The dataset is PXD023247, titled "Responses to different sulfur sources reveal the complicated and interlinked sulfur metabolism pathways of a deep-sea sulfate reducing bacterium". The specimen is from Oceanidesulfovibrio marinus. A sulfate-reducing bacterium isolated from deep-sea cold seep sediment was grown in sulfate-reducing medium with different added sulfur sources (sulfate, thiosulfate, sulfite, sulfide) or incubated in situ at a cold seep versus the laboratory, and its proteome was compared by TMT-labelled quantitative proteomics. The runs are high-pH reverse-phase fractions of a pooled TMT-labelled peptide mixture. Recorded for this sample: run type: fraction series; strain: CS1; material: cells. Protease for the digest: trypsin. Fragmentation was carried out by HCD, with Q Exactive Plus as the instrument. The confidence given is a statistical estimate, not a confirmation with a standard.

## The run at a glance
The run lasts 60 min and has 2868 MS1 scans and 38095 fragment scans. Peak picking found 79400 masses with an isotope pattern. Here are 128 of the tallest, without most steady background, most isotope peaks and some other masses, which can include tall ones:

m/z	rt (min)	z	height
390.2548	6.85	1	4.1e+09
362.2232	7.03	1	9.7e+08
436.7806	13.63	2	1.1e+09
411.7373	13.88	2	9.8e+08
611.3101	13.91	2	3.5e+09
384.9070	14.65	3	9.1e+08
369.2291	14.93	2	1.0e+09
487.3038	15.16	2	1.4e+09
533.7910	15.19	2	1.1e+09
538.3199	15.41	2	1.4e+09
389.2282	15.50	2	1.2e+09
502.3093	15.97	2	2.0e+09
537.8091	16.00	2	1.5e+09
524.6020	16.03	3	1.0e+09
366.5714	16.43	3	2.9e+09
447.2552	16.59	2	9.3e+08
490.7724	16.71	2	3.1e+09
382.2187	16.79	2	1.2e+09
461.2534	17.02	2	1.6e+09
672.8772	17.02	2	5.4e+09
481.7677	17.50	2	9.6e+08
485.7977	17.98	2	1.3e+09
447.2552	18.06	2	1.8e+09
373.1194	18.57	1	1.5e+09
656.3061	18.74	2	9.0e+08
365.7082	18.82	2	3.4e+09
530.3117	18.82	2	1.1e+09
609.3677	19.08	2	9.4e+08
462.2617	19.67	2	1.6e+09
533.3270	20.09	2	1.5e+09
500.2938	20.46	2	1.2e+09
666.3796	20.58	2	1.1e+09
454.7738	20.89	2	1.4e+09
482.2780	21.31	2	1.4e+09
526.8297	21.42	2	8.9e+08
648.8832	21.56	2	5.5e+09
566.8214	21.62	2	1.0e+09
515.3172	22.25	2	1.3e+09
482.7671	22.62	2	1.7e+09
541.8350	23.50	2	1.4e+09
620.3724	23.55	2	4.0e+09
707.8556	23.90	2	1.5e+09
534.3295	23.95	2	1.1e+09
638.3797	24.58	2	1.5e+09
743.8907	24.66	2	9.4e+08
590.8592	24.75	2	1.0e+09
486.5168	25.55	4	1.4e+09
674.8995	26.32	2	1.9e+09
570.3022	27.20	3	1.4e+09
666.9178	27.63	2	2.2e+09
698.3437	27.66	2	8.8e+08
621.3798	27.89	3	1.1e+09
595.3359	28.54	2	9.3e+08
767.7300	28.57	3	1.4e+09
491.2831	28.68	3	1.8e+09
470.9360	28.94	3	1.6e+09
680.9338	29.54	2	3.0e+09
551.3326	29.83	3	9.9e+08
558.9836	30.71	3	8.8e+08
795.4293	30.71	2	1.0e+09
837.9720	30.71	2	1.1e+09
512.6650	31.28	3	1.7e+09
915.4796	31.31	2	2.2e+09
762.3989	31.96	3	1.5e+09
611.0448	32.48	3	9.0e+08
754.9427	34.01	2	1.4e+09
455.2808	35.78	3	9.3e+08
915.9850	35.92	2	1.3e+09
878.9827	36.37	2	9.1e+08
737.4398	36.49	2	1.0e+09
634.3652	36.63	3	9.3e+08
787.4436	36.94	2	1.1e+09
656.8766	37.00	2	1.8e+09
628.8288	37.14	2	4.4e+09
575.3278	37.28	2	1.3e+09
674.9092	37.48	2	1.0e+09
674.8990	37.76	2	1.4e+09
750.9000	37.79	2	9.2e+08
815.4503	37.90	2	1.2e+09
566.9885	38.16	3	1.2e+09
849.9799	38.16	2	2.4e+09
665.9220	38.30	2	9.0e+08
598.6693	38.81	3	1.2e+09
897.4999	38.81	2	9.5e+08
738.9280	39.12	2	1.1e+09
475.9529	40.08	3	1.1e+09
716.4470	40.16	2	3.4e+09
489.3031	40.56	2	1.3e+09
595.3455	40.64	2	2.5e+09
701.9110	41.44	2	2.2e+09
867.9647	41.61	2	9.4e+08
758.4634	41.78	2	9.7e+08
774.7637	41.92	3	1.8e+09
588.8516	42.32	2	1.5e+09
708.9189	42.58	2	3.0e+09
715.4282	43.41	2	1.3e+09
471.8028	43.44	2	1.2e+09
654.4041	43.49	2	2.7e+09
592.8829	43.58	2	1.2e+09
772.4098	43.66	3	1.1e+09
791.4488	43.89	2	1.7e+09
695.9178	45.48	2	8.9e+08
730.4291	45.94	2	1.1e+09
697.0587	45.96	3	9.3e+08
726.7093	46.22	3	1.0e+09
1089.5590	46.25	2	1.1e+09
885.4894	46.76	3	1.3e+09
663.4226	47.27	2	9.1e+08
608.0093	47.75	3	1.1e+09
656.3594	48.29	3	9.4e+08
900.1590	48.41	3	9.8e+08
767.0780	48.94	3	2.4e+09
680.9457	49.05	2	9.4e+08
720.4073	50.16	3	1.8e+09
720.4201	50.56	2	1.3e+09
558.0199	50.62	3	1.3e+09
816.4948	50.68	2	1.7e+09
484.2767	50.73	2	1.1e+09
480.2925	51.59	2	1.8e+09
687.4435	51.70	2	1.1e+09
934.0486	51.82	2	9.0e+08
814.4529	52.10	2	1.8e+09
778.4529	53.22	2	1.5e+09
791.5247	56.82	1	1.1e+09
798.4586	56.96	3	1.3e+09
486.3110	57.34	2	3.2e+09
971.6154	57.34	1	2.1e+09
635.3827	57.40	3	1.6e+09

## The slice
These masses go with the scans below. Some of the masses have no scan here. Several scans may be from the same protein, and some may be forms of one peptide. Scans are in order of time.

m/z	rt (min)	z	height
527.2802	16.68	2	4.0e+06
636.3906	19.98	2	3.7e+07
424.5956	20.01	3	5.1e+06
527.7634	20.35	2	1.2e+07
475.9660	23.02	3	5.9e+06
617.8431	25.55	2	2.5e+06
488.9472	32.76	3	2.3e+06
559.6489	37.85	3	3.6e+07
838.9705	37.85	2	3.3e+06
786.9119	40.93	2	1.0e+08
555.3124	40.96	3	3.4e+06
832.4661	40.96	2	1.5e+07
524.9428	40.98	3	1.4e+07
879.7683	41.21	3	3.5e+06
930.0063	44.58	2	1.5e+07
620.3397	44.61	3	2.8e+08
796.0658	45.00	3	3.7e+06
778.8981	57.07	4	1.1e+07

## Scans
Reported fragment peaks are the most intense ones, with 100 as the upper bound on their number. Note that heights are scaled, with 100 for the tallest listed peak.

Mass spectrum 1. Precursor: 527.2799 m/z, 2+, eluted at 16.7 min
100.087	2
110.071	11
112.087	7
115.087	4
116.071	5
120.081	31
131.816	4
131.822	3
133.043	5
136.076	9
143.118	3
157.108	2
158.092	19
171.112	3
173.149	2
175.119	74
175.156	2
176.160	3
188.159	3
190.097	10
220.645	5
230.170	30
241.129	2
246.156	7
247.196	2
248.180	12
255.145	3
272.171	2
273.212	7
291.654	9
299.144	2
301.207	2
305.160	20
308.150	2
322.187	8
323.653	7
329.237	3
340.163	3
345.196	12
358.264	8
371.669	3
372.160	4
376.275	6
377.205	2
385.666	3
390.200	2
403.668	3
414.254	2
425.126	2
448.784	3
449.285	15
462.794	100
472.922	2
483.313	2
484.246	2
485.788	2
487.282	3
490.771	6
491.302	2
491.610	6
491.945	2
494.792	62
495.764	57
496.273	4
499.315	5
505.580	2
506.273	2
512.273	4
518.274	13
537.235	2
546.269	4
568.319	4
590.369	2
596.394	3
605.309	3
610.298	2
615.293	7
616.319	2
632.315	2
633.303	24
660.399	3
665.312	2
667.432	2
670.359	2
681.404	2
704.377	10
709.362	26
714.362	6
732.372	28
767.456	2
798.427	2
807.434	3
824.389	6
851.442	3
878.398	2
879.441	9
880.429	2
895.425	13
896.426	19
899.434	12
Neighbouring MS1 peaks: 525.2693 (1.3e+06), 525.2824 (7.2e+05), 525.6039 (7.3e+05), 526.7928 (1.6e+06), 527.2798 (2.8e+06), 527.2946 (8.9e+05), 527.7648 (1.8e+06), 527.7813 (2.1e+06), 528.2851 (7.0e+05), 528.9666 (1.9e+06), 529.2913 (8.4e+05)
Proposed peptides:
  [+229.1629]-DGGSSVFR | 99%
Peak assignments: 175.119 (y1), 120.081 (immonium F), 230.170 (intact tag), 732.372 (b6), 709.362 (y7), 633.303 (b5), 305.160 (y2-NH3), 158.092 (y1-NH3), 518.274 (prec-H2O(2+)), 345.196 (b1), 704.377 (a6), 879.441 (b7), 322.187 (y2), 615.293 (b5-H2O), 112.087 (immonium R-NH3), 714.362 (b6-H2O), 546.269 (b4), 605.309 (a5), 851.442 (a7), 157.108 (y1-H2O)

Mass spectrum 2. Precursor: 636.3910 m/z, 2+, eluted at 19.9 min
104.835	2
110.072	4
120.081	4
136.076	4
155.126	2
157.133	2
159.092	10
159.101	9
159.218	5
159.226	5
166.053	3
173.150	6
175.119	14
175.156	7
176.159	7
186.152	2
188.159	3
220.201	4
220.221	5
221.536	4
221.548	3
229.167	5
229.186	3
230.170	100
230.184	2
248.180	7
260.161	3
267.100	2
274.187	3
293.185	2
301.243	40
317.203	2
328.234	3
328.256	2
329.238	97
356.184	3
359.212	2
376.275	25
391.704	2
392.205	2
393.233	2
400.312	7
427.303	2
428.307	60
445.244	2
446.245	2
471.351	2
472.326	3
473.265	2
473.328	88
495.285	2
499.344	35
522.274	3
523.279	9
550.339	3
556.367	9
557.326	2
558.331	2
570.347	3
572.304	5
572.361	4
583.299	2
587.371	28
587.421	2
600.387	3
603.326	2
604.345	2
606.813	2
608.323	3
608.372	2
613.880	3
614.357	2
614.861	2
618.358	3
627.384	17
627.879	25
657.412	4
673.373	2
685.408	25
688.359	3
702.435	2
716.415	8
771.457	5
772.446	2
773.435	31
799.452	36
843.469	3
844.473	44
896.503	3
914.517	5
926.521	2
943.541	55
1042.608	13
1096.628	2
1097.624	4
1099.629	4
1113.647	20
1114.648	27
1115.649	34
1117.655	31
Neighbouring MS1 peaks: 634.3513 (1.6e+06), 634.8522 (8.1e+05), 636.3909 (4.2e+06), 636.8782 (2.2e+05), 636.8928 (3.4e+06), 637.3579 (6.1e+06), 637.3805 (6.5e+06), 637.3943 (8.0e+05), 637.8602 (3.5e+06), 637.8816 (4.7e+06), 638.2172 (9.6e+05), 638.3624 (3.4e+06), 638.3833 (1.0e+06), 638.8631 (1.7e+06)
Proposed peptides:
  [+229.1629]-VVAGENPK[+229.1629] | 99%
Peak assignments: 230.170 (intact tag), 329.238 (b1), 473.328 (y2), 428.307 (b2), 943.541 (y7), 844.473 (y6), 301.243 (a1), 799.452 (b6), 499.344 (b3), 773.435 (y5), 587.371 (y3), 685.408 (b5), 627.879 (prec-NH3(2+)), 376.275 (y1), 627.384 (prec-H2O(2+)), 556.367 (b4), 716.415 (y4), 400.312 (a2), 771.457 (a6), 657.412 (a5), 570.347 (y3-NH3), 896.503 (b7), 471.351 (a3), 926.521 (y7-NH3)

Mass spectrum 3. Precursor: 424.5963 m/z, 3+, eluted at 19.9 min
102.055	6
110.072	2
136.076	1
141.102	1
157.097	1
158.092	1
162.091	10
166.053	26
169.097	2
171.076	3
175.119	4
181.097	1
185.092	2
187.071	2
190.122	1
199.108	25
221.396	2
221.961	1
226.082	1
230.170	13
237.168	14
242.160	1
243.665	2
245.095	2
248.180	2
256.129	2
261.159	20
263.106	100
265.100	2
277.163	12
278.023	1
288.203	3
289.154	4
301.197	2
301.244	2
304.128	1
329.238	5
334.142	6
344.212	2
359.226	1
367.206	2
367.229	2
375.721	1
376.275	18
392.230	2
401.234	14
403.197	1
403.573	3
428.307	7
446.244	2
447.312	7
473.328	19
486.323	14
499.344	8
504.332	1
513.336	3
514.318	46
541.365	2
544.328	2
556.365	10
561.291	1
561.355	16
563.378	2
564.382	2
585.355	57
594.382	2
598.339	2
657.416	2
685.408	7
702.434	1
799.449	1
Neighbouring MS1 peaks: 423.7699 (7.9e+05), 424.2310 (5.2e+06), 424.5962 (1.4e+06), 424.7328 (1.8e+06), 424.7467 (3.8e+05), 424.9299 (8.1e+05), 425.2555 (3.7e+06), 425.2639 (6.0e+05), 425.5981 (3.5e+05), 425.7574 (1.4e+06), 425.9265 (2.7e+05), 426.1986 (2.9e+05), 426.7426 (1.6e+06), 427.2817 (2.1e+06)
The same neutral mass as scan 2, in a different charge state and at about the same time. Shared peaks include scan 2's b1, b2, b3, b4, b5, b6, y1 and y2.
Proposed peptides:
  [+229.1629]-VVAGENPK[+229.1629] | 99%
Peak assignments: 473.328 (y2), 376.275 (y1), 237.168 (y2(2+)), 230.170 (intact tag), 556.365 (b4), 499.344 (b3), 685.408 (b5), 428.307 (b2), 102.055 (immonium E), 329.238 (b1), 657.416 (a5), 301.244 (a1), 799.449 (b6)

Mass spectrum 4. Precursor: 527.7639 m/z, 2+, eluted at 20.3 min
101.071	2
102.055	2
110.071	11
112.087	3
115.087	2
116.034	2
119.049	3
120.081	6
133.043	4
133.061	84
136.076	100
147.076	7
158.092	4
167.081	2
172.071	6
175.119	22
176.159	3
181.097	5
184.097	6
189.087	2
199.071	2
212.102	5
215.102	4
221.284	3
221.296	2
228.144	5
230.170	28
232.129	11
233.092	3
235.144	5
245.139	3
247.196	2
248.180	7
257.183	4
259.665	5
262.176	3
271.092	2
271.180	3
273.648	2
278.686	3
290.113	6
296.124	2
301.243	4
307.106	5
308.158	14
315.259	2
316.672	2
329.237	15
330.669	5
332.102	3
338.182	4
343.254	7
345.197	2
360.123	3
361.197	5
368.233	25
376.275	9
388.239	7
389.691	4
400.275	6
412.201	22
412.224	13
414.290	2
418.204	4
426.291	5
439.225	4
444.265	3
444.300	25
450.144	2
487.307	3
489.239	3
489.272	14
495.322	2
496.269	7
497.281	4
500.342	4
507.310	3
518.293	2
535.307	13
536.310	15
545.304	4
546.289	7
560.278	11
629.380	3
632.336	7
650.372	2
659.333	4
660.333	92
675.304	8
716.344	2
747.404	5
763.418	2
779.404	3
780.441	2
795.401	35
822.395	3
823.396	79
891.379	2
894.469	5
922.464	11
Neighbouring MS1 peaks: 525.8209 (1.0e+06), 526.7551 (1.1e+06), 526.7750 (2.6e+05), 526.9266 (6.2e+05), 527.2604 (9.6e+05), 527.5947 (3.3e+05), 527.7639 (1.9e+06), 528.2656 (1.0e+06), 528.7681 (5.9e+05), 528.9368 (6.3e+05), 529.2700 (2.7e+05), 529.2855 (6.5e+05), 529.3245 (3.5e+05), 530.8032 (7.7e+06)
Proposed peptides:
  [+229.1629]-VC[+57.0215]GNYVN | 98%
Peak assignments: 136.076 (immonium Y), 660.333 (b4), 133.061 (y1), 823.396 (b5), 795.401 (a5), 230.170 (intact tag), 329.237 (b1), 489.272 (b2), 922.464 (b6), 232.129 (y2), 546.289 (b3), 632.336 (a4), 172.071 (internal GN), 894.469 (a6), 133.043 (immonium C(cam)), 215.102 (y2-NH3), 301.243 (a1), 332.102 (internal C[+57.0215]GN), 116.034 (y1-NH3), 518.293 (a3)

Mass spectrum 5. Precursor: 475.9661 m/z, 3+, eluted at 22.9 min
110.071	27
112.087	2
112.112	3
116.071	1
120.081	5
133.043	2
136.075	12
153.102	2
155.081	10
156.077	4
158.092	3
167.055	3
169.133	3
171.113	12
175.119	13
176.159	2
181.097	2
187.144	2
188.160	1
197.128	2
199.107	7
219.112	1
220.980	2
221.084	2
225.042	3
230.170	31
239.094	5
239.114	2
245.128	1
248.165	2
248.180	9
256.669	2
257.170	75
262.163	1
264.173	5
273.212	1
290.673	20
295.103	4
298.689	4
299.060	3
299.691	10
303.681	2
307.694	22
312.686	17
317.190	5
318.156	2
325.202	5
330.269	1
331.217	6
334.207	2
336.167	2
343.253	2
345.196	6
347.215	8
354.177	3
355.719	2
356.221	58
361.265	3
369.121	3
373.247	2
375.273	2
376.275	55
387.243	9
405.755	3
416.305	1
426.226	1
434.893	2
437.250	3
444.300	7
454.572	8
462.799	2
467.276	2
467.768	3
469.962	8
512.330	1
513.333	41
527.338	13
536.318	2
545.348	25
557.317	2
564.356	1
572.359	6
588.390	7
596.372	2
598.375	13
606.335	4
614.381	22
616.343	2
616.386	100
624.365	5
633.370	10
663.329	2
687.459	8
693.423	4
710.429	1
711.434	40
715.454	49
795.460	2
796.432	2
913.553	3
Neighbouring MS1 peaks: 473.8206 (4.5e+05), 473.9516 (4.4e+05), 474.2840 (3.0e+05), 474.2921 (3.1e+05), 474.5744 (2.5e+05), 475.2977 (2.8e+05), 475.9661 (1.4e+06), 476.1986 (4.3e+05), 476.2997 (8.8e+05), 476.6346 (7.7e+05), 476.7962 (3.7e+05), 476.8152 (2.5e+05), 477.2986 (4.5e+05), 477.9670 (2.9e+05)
Proposed peptides:
  [+229.1629]-TITAVPTHK[+229.1629] | 99%
Peak assignments: 616.386 (b4), 257.170 (y2(2+)), 356.221 (y4(2+)), 376.275 (y1), 715.454 (b5), 513.333 (y2), 711.434 (y4), 230.170 (intact tag), 110.071 (immonium H), 545.348 (b3), 307.694 (y3(2+)), 614.381 (y3), 598.375 (b4-H2O), 527.338 (b3-H2O), 171.113 (internal AV), 347.215 (y4-H2O(2+)), 469.962 (prec-H2O(3+)), 687.459 (a5), 588.390 (a4), 444.300 (b2), 199.107 (internal PT), 331.217 (b1), 693.423 (y4-H2O), 298.689 (y3-H2O(2+)), 913.553 (b7), 169.133 (internal VP-CO), 405.755 (y5(2+)), 197.128 (internal VP), 596.372 (y3-H2O), 239.114 (internal TH), 181.097 (internal PT-H2O), 318.156 (internal PTH-H2O), 336.167 (internal PTH), 416.305 (a2)

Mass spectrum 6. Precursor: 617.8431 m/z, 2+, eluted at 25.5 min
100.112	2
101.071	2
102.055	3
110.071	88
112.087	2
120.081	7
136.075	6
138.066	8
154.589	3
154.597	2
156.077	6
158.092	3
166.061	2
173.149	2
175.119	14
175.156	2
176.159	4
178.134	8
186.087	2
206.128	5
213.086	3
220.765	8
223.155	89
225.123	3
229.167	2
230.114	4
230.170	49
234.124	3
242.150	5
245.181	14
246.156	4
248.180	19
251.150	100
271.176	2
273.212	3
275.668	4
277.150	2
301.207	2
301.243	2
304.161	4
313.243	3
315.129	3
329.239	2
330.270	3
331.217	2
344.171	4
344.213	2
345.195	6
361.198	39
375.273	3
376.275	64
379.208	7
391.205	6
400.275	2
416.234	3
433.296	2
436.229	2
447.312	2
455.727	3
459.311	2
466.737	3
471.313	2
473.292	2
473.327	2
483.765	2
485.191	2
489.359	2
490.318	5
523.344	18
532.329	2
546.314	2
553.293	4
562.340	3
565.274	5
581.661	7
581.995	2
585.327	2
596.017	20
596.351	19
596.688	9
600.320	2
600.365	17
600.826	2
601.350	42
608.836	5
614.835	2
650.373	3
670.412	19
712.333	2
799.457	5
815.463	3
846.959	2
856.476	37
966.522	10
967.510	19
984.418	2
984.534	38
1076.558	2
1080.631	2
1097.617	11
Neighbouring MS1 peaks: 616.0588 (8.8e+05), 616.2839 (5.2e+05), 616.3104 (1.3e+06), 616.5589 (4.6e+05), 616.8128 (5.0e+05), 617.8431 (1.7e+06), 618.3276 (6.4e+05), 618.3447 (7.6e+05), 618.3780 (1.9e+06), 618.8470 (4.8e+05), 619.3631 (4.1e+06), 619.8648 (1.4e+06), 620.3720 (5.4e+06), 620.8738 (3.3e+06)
Proposed peptides:
  HLQGEFFK[+229.1629] | 99%
Peak assignments: 251.150 (b2), 223.155 (a2), 110.071 (immonium H), 376.275 (y1), 230.170 (intact tag), 361.198 (b3-H2O), 984.534 (y6), 856.476 (y5), 670.412 (y3), 967.510 (y6-NH3), 523.344 (y2), 1097.617 (y7), 966.522 (y6-H2O), 120.081 (immonium F), 379.208 (b3), 242.150 (internal LQ), 799.457 (y4), 608.836 (prec-H2O(2+)), 565.274 (b5), 158.092 (internal QG-CO), 315.129 (internal QGE), 102.055 (immonium E), 186.087 (internal QG), 483.765 (y6-H2O(2+)), 436.229 (b4), 712.333 (b6), 101.071 (immonium Q)

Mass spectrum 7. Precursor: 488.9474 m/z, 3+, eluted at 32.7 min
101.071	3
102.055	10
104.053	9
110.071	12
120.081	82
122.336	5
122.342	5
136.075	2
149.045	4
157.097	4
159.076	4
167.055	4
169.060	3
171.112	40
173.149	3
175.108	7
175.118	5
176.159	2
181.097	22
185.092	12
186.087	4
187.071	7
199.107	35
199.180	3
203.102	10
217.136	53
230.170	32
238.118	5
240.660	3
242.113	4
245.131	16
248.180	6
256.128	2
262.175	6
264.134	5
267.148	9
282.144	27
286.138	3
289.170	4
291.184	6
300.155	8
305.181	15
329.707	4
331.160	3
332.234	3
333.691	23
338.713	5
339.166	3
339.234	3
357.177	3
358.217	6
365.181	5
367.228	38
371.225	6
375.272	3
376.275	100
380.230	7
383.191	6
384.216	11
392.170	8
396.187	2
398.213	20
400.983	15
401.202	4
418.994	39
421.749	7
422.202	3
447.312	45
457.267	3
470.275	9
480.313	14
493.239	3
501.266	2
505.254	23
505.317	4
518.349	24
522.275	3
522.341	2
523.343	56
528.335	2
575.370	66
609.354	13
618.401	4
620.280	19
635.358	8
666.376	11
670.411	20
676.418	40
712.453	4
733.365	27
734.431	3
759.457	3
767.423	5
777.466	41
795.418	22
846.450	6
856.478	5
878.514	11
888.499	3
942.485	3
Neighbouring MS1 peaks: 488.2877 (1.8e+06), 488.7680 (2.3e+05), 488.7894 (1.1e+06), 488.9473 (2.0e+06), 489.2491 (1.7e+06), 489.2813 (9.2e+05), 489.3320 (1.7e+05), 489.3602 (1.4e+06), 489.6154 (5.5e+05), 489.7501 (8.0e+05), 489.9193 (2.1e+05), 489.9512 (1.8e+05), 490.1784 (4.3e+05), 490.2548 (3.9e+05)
Relative to scan 6, this peptide measures about 230.15 Da heavier. The peaks in common include scan 6's y1, y2, y3 and y5. Moved by the same mass: that scan's b3 to 609.354, b4 to 666.376, b5 to 795.418, b6 to 942.485.
Proposed peptides:
  [+229.1629]-HLQ[+0.9840]GEFFK[+229.1629] | 99%
Peak assignments: 376.275 (y1), 120.081 (immonium F), 523.343 (y2), 367.228 (b1), 230.170 (intact tag), 333.691 (b4(2+)), 795.418 (b5), 398.213 (b5(2+)), 670.411 (y3), 305.181 (b3(2+)), 480.313 (b2), 609.354 (b3), 110.071 (immonium H), 666.376 (b4), 102.055 (immonium E), 300.155 (internal LQ[+0.9840]G), 262.175 (y2(2+)), 767.423 (a5), 856.478 (y5), 339.234 (a1), 240.660 (b2(2+)), 942.485 (b6)

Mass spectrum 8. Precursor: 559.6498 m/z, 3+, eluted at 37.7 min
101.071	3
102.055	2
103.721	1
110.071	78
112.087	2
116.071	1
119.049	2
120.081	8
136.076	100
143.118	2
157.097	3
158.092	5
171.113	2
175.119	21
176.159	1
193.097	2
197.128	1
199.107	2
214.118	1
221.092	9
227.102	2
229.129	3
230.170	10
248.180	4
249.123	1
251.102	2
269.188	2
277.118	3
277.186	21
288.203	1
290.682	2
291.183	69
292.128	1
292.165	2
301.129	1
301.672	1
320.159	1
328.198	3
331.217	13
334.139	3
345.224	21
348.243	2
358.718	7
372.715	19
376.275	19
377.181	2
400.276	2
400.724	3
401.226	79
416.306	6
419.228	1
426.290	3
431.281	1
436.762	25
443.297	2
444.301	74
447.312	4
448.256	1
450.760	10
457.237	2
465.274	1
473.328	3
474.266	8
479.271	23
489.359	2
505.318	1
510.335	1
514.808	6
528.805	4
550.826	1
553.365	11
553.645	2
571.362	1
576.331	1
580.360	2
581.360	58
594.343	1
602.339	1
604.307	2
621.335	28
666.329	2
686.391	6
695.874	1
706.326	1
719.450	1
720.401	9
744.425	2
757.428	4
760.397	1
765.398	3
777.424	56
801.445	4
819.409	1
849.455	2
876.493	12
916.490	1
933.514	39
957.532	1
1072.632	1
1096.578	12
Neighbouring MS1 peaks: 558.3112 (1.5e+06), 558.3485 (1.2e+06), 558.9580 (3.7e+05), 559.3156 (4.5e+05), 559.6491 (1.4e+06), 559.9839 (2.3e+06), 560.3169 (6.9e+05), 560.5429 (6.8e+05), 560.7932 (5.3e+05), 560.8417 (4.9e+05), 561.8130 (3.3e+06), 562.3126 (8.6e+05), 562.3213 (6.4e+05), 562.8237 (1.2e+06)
Proposed peptides:
  [+229.1629]-TLHYGVGVFEGIR | 99%
Peak assignments: 136.076 (immonium Y), 401.226 (b5(2+)), 110.071 (immonium H), 444.301 (b2), 291.183 (b3(2+)), 581.360 (b3), 777.424 (y7), 933.514 (y9), 621.335 (y5), 479.271 (b7(2+)), 345.224 (y3), 175.119 (y1), 372.715 (b4(2+)), 331.217 (b1), 1096.578 (y10), 876.493 (y8), 553.365 (a3), 230.170 (intact tag), 450.760 (b6(2+)), 720.401 (y6), 221.092 (internal YG), 474.266 (y4), 120.081 (immonium F), 416.306 (a2), 158.092 (y1-NH3), 801.445 (b5), 528.805 (b8(2+)), 328.198 (y3-NH3), 426.290 (b2-H2O), 334.139 (internal FEG), 157.097 (internal GV), 277.118 (internal FE), 604.307 (y5-NH3), 377.181 (internal YGVG), 553.645 (prec-H2O(3+)), 143.118 (internal GI-CO), 171.113 (internal GI), 457.237 (y4-NH3), 193.097 (internal YG-CO), 744.425 (b4), 102.055 (immonium E), 112.087 (immonium R-NH3), 320.159 (internal YGV), 301.129 (internal HY), 214.118 (internal GVG), 249.123 (internal FE-CO), 602.339 (b9(2+)), 288.203 (y2), 916.490 (y9-NH3), 760.397 (y7-NH3), 957.532 (b7)

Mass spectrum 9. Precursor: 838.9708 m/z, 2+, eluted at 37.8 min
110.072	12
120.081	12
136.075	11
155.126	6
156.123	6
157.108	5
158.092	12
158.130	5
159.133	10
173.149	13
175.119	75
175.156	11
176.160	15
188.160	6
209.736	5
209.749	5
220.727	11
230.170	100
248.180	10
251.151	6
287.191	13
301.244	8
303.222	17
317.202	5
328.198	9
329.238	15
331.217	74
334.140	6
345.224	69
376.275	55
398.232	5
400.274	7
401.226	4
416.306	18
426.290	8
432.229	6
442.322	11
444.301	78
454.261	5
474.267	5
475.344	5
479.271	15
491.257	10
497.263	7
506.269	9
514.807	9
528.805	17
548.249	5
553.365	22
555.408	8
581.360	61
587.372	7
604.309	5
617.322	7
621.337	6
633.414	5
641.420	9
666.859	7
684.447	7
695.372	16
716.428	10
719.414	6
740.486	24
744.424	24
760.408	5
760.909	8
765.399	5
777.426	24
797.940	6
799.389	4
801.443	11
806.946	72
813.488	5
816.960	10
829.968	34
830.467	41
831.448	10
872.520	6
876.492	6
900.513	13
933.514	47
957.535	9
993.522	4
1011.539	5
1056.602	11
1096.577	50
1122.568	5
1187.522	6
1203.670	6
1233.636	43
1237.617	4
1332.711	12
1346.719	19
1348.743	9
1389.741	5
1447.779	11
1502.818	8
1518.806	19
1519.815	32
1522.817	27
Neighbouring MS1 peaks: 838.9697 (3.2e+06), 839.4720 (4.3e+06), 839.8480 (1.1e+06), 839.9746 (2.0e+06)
Same neutral mass as scan 8, in a different charge state and at about the same time. The peaks in common include scan 8's y1, y3, y4, y5, y7, y8, y9 and y10.
Proposed peptides:
  [+229.1629]-TLHYGVGVFEGIR | 99%
Peak assignments: 230.170 (intact tag), 444.301 (b2), 175.119 (y1), 331.217 (b1), 345.224 (y3), 581.360 (b3), 1096.577 (y10), 933.514 (y9), 1233.636 (y11), 830.467 (prec-H2O(2+)+i), 829.968 (prec-H2O(2+)), 744.424 (b4), 777.426 (y7), 553.365 (a3), 1346.719 (y12), 416.306 (a2), 303.222 (a1), 528.805 (b8(2+)), 695.372 (b11(2+)), 479.271 (b7(2+)), 900.513 (b6), 1332.711 (b10), 120.081 (immonium F), 158.092 (y1-NH3), 110.072 (immonium H), 1056.602 (b8), 801.443 (b5), 136.075 (immonium Y), 716.428 (a4), 328.198 (y3-NH3), 957.535 (b7), 1502.818 (b12), 426.290 (b2-H2O), 666.859 (b10(2+)), 617.322 (y11(2+)), 1203.670 (b9), 872.520 (a6), 876.492 (y8), 334.140 (internal FEG), 251.151 (internal LH), 621.337 (y5), 157.108 (y1-H2O), 474.267 (y4), 1389.741 (b11), 604.309 (y5-NH3)

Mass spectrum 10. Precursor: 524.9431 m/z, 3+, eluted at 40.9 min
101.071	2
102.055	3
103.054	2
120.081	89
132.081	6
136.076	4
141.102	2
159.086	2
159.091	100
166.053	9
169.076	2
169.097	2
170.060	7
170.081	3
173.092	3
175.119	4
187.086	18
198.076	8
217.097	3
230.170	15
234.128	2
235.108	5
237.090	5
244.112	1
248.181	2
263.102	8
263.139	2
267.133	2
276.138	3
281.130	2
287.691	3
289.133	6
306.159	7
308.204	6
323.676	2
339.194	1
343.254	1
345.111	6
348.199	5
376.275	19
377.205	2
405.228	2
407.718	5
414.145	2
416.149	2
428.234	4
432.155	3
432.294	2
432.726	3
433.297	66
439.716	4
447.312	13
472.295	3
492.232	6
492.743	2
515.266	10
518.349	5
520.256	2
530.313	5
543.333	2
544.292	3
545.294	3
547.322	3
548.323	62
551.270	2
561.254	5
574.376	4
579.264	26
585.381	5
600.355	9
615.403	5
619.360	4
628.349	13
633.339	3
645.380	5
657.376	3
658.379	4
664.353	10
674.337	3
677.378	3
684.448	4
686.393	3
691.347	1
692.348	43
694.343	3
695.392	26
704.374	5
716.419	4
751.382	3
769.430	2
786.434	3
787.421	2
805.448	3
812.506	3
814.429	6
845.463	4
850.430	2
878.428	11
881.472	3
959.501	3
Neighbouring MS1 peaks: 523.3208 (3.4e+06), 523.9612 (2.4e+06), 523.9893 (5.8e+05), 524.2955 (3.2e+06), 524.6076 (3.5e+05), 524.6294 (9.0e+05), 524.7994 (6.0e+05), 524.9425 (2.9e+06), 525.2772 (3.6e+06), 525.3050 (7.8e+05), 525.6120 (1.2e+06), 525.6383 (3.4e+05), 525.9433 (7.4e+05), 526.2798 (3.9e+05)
Proposed peptides:
  [+229.1629]-M[+15.9949]DSIWFDGK[+229.1629] | 99%
Peak assignments: 159.091 (immonium W), 120.081 (immonium F), 433.297 (y2), 548.323 (y3), 692.348 (b4), 695.392 (y4), 579.264 (b3), 376.275 (y1), 230.170 (intact tag), 628.349 (b4-CH4SO), 878.428 (b5), 664.353 (a4), 515.266 (b3-CH4SO), 263.102 (internal FD), 492.232 (b2), 814.429 (b5-CH4SO), 530.313 (y3-H2O), 235.108 (internal FD-CO), 561.254 (b3-H2O), 348.199 (y4(2+)), 428.234 (b2-CH4SO), 674.337 (b4-H2O), 881.472 (y5), 432.726 (y5-NH3(2+)), 677.378 (y4-H2O), 850.430 (a5), 377.205 (b1), 551.270 (a3), 339.194 (y4-H2O(2+))

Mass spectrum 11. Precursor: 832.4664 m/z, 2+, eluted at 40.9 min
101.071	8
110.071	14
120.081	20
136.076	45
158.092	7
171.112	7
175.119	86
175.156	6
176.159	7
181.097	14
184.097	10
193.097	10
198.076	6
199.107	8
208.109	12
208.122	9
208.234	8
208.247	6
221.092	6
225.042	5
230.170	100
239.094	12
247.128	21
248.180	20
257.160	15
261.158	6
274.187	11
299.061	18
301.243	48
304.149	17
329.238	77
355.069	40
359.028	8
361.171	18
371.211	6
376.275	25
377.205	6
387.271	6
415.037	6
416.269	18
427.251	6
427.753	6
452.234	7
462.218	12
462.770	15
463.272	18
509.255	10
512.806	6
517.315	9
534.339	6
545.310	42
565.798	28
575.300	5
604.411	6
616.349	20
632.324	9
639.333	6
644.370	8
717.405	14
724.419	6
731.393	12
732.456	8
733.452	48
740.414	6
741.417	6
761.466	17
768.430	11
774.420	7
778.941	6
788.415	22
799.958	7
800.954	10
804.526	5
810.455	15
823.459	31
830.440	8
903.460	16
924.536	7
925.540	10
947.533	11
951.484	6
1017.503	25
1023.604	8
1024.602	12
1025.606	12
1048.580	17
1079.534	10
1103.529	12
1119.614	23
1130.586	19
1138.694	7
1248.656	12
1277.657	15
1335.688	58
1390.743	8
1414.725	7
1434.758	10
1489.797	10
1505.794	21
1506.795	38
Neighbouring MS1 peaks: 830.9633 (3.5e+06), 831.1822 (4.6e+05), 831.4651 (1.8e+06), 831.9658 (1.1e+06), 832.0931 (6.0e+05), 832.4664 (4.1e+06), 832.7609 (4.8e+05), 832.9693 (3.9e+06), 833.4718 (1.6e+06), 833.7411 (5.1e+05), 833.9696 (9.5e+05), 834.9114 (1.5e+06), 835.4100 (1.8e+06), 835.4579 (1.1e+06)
Proposed peptides:
  [+229.1629]-VSEATGENIFIVR | 99%
Peak assignments: 230.170 (intact tag), 175.119 (y1), 329.238 (b1), 1335.688 (y12), 301.243 (a1), 545.310 (b3), 823.459 (prec-H2O(2+)), 1017.503 (b8), 1119.614 (y10), 120.081 (immonium F), 616.349 (b4), 1130.586 (b9), 416.269 (b2), 1048.580 (y9), 761.466 (y6), 903.460 (b7), 1277.657 (b10), 257.160 (y2-NH3), 1248.656 (y11), 947.533 (y8), 274.187 (y2), 1489.797 (b12), 517.315 (a3), 1390.743 (b11), 158.092 (y1-NH3), 774.420 (b6), 261.158 (internal IF), 387.271 (y3), 534.339 (y4)

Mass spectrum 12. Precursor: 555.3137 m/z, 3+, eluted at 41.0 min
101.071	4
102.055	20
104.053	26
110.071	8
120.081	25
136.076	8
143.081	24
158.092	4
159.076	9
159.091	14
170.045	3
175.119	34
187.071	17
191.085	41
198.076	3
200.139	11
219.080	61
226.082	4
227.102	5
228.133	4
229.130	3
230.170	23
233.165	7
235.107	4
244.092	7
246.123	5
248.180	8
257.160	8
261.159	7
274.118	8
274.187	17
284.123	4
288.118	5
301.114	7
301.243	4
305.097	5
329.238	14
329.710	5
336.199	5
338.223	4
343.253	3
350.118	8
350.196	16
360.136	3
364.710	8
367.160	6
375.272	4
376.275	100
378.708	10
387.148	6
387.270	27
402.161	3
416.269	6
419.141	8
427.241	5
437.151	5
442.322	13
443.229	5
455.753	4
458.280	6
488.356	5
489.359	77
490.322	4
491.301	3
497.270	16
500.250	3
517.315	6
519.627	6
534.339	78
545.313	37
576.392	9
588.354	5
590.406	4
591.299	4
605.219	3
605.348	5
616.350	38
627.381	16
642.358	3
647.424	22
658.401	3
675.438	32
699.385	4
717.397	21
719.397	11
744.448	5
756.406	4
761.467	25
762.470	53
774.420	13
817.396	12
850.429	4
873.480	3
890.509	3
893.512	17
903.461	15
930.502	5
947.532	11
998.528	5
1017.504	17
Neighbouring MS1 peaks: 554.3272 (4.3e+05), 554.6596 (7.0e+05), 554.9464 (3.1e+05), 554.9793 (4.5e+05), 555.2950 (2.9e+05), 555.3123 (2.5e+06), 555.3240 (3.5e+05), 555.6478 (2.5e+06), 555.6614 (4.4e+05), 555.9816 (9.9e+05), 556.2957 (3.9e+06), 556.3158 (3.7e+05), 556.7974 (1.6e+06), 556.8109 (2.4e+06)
Same neutral mass as scan 11, in a different charge state and at about the same time. Recurring here: scan 11's b7, b8, y1, y2, y3, y4, y6 and y8.
Proposed peptides:
  [+229.1629]-VSEATGENIFIVR | 99%
Peak assignments: 534.339 (y4), 616.350 (b4), 545.313 (b3), 175.119 (y1), 387.270 (y3), 120.081 (immonium F), 761.467 (y6), 230.170 (intact tag), 647.424 (y5), 717.397 (b5), 102.055 (immonium E), 1017.504 (b8), 274.187 (y2), 903.461 (b7), 329.238 (b1), 774.420 (b6), 947.532 (y8), 257.160 (y2-NH3), 301.114 (internal GEN), 416.269 (b2), 517.315 (a3), 930.502 (y8-NH3), 288.118 (internal SEA), 588.354 (a4), 699.385 (b5-H2O), 158.092 (y1-NH3), 301.243 (a1), 756.406 (b6-H2O), 402.161 (internal TGEN), 873.480 (y7-NH3), 890.509 (y7)

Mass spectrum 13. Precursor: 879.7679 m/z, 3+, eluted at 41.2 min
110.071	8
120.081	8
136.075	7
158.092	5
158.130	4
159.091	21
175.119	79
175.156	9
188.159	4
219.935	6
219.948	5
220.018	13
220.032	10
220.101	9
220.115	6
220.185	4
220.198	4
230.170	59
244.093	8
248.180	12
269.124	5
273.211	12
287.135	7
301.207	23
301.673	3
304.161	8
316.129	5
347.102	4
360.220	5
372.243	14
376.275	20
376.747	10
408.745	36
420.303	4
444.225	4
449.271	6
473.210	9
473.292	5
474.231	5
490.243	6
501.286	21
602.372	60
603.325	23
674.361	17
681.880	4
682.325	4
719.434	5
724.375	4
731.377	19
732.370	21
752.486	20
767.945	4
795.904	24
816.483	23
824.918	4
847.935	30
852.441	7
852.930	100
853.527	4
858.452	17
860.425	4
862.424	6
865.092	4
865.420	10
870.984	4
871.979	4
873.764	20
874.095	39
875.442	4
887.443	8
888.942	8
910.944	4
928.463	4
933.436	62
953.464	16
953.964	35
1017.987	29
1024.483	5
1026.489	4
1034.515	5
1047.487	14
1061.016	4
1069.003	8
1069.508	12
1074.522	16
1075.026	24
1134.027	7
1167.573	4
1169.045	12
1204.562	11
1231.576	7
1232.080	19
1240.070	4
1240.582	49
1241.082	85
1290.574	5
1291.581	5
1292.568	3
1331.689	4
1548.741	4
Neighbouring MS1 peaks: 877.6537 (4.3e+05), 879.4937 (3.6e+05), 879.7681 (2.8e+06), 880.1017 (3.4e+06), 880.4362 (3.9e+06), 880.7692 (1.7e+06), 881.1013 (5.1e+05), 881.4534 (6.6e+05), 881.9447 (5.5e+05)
Proposed peptides:
  [+229.1629]-AAETESDGK[+229.1629]NEWEELWER | 99%
Peak assignments: 852.930 (y11(2+)), 175.119 (y1), 933.436 (b7), 230.170 (intact tag), 874.095 (prec-NH3(3+)), 953.964 (y13(2+)), 1017.987 (b14(2+)), 795.904 (b11(2+)), 1075.026 (b15(2+)+i), 301.207 (b1), 603.325 (y4), 732.370 (y5), 501.286 (b3), 159.091 (immonium W), 873.764 (prec-H2O(3+)), 1232.080 (b17(2+)), 731.377 (b5), 674.361 (b9(2+)), 1074.522 (b15(2+)), 953.464 (b13(2+)), 1047.487 (y7), 372.243 (b2), 1169.045 (y17(2+)), 273.211 (a1), 1069.508 (y15(2+)+i), 473.210 (y3-NH3), 1069.003 (y15(2+)), 888.942 (b12(2+)), 304.161 (y2), 244.093 (internal NE), 287.135 (y2-NH3), 490.243 (y3), 158.092 (y1-NH3), 316.129 (internal EW), 1291.581 (y9+i), 1290.574 (y9), 473.292 (a3), 1167.573 (b16(2+))

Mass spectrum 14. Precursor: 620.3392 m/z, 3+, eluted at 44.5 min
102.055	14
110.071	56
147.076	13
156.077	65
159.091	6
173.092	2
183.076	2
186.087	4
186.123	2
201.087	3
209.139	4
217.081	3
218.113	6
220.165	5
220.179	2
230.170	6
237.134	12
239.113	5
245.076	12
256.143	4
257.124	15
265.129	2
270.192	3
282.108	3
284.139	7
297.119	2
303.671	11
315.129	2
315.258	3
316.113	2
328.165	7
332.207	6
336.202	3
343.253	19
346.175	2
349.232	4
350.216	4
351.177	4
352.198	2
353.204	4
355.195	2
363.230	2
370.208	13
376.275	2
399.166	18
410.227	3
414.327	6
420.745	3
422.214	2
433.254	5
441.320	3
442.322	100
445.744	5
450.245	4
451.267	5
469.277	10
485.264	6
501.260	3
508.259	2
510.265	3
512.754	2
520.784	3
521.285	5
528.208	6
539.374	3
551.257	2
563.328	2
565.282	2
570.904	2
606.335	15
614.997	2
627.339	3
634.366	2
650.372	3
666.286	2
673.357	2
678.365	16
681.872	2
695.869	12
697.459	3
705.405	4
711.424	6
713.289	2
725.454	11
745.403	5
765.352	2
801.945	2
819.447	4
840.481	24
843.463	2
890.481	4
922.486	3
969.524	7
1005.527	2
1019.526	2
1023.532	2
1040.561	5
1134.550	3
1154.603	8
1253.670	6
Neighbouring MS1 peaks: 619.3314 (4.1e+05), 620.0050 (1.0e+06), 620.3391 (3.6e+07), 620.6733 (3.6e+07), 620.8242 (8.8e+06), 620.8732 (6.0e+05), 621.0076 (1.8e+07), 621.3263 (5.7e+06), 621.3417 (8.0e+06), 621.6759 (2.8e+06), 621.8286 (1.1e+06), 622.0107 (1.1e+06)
Proposed peptides:
  [+229.1629]-LVPWDEANVHVLTH | 99%
Peak assignments: 442.322 (b2), 156.077 (y1), 110.071 (immonium H), 840.481 (b5), 343.253 (b1), 399.166 (internal PWD), 606.335 (y5), 257.124 (y2), 102.055 (immonium E), 370.208 (y3), 695.869 (b10(2+)), 245.076 (internal DE), 237.134 (internal VH), 725.454 (b4), 303.671 (y5(2+)), 469.277 (y4), 1154.603 (b8), 969.524 (b6), 284.139 (internal PW), 528.208 (internal PWDE), 230.170 (intact tag), 1253.670 (b9), 414.327 (a2), 159.091 (immonium W), 445.744 (y8(2+)), 239.113 (y2-H2O), 745.403 (b11(2+)), 451.267 (y4-H2O), 1040.561 (b7), 819.447 (y7), 209.139 (internal VH-CO), 890.481 (y8), 450.245 (internal NVHV), 350.216 (internal HVL), 351.177 (internal NVH), 353.204 (y6(2+)), 186.087 (internal AN), 705.405 (y6), 256.143 (internal PW-CO), 410.227 (y7(2+)), 1134.550 (y10), 315.258 (a1), 539.374 (b3), 217.081 (internal DE-CO), 510.265 (y9(2+)), 201.087 (internal EA), 501.260 (y9-H2O(2+)), 697.459 (a4), 336.202 (internal VHV), 422.214 (internal ANVH), 173.092 (internal EA-CO), 183.076 (internal EA-H2O), 801.945 (b12(2+)), 713.289 (internal PWDEAN), 843.463 (b13-H2O(2+)), 297.119 (internal EAN-H2O), 315.129 (internal EAN), 316.113 (internal DEA), 1019.526 (y9), 352.198 (y3-H2O)

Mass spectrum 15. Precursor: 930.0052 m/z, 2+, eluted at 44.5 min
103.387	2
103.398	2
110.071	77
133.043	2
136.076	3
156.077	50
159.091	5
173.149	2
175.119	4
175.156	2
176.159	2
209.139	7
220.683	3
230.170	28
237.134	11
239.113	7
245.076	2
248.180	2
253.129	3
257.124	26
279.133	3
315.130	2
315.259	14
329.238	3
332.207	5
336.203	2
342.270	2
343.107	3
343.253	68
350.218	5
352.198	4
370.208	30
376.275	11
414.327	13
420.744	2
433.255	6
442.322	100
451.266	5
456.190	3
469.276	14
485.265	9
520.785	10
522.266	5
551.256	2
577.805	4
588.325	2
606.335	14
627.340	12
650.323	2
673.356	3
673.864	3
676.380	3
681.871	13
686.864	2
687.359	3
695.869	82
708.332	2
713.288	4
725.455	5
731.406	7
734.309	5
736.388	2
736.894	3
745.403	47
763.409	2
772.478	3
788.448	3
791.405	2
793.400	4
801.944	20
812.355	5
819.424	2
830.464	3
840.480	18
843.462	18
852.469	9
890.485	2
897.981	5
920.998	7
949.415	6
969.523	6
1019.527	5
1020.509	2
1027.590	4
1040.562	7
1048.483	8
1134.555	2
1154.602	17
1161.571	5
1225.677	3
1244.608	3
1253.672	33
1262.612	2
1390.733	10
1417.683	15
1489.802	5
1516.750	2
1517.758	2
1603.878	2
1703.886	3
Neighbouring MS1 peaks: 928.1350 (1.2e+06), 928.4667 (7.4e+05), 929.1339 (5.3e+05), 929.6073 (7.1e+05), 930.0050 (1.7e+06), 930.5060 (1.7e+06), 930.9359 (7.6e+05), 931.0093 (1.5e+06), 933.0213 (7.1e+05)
Same neutral mass as scan 14, in a different charge state and at about the same time. Shared peaks include scan 14's y1, y2, y3, y4, y5, y8, y9 and y10.
Proposed peptides:
  [+229.1629]-LVPWDEANVHVLTH | 99%
Peak assignments: 442.322 (b2), 695.869 (b10(2+)), 110.071 (immonium H), 343.253 (b1), 156.077 (y1), 745.403 (b11(2+)), 1253.672 (b9), 370.208 (y3), 230.170 (intact tag), 257.124 (y2), 801.944 (b12(2+)), 840.480 (b5), 843.462 (b13-H2O(2+)), 1154.602 (b8), 1417.683 (y12), 606.335 (y5), 469.276 (y4), 315.259 (a1), 414.327 (a2), 237.134 (internal VH), 1390.733 (b10), 852.469 (b13(2+)), 239.113 (y2-H2O), 1040.562 (b7), 209.139 (internal VH-CO), 920.998 (prec-H2O(2+)), 969.523 (b6), 1489.802 (b11), 159.091 (immonium W), 451.266 (y4-H2O), 350.218 (internal HVL), 725.455 (b4), 1019.527 (y9), 713.288 (internal PWDEAN), 352.198 (y3-H2O), 1225.677 (a9), 687.359 (b10-NH3(2+)), 736.894 (b11-NH3(2+)), 336.203 (internal VHV), 315.130 (internal EAN), 1517.758 (y13+i), 890.485 (y8), 686.864 (b10-H2O(2+)), 1516.750 (y13), 588.325 (y5-H2O), 1134.555 (y10), 245.076 (internal DE)

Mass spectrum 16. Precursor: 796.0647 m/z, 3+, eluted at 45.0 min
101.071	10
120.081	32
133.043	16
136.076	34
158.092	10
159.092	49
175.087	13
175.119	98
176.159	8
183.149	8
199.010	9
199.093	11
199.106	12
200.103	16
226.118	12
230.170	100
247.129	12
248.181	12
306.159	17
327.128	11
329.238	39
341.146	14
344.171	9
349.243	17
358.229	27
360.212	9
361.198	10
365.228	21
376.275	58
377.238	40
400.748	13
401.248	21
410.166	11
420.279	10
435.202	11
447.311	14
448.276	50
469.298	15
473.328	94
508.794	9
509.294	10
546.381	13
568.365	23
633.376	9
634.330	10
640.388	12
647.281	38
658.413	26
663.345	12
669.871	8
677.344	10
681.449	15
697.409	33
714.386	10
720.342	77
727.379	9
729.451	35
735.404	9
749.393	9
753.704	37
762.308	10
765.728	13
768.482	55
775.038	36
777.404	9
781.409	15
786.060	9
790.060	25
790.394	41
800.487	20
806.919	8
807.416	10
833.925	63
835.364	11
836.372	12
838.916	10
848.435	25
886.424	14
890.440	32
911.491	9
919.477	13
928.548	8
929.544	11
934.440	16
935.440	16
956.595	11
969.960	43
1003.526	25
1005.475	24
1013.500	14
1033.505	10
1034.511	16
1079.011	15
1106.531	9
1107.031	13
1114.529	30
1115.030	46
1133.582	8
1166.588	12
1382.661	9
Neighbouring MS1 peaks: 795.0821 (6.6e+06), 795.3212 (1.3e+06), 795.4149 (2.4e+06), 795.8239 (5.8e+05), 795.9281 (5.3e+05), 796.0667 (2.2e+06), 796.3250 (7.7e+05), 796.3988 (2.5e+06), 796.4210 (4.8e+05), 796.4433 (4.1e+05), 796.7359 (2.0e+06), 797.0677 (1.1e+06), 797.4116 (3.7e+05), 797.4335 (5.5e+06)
Proposed peptides: no peptide assigned

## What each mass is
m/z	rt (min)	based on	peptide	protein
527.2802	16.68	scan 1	[+229.1629]-DGGSSVFR	ilvE
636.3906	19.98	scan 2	[+229.1629]-VVAGENPK[+229.1629]	ilvE
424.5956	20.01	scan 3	[+229.1629]-VVAGENPK[+229.1629]	ilvE
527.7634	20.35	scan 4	[+229.1629]-VC[+57.0215]GNYVN	ilvE
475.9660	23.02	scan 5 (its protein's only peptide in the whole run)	[+229.1629]-TITAVPTHK[+229.1629]	Mechanosensitive ion channel (A0A6P1ZDW5) (rests on one peptide)
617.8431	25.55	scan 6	HLQGEFFK[+229.1629]	ilvE
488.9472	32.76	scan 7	[+229.1629]-HLQ[+0.9840]GEFFK[+229.1629]	ilvE
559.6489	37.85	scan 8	[+229.1629]-TLHYGVGVFEGIR	ilvE
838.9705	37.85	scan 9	[+229.1629]-TLHYGVGVFEGIR	ilvE
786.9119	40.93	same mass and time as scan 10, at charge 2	[+229.1629]-M[+15.9949]DSIWFDGK[+229.1629]	ilvE
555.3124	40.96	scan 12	[+229.1629]-VSEATGENIFIVR	ilvE
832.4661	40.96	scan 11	[+229.1629]-VSEATGENIFIVR	ilvE
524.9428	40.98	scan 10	[+229.1629]-M[+15.9949]DSIWFDGK[+229.1629]	ilvE
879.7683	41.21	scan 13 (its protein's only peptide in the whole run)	[+229.1629]-AAETESDGK[+229.1629]NEWEELWER	Secreted protein (A0A6P1ZHN1) (rests on one peptide)
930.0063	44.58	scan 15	[+229.1629]-LVPWDEANVHVLTH	ilvE
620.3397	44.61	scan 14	[+229.1629]-LVPWDEANVHVLTH	ilvE
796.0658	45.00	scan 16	no label	-
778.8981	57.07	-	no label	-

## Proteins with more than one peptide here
- Scans 1, 2, 3, 4, 6, 7, 8, 9, 10, 11, 12, 14 and 15: 8 peptides of Branched-chain-amino-acid aminotransferase (ilvE, A0A6P1ZGY0). These scans cover residues 5-40, 46-53, 160-166, 191-203 and 281-296 of its 306 residues.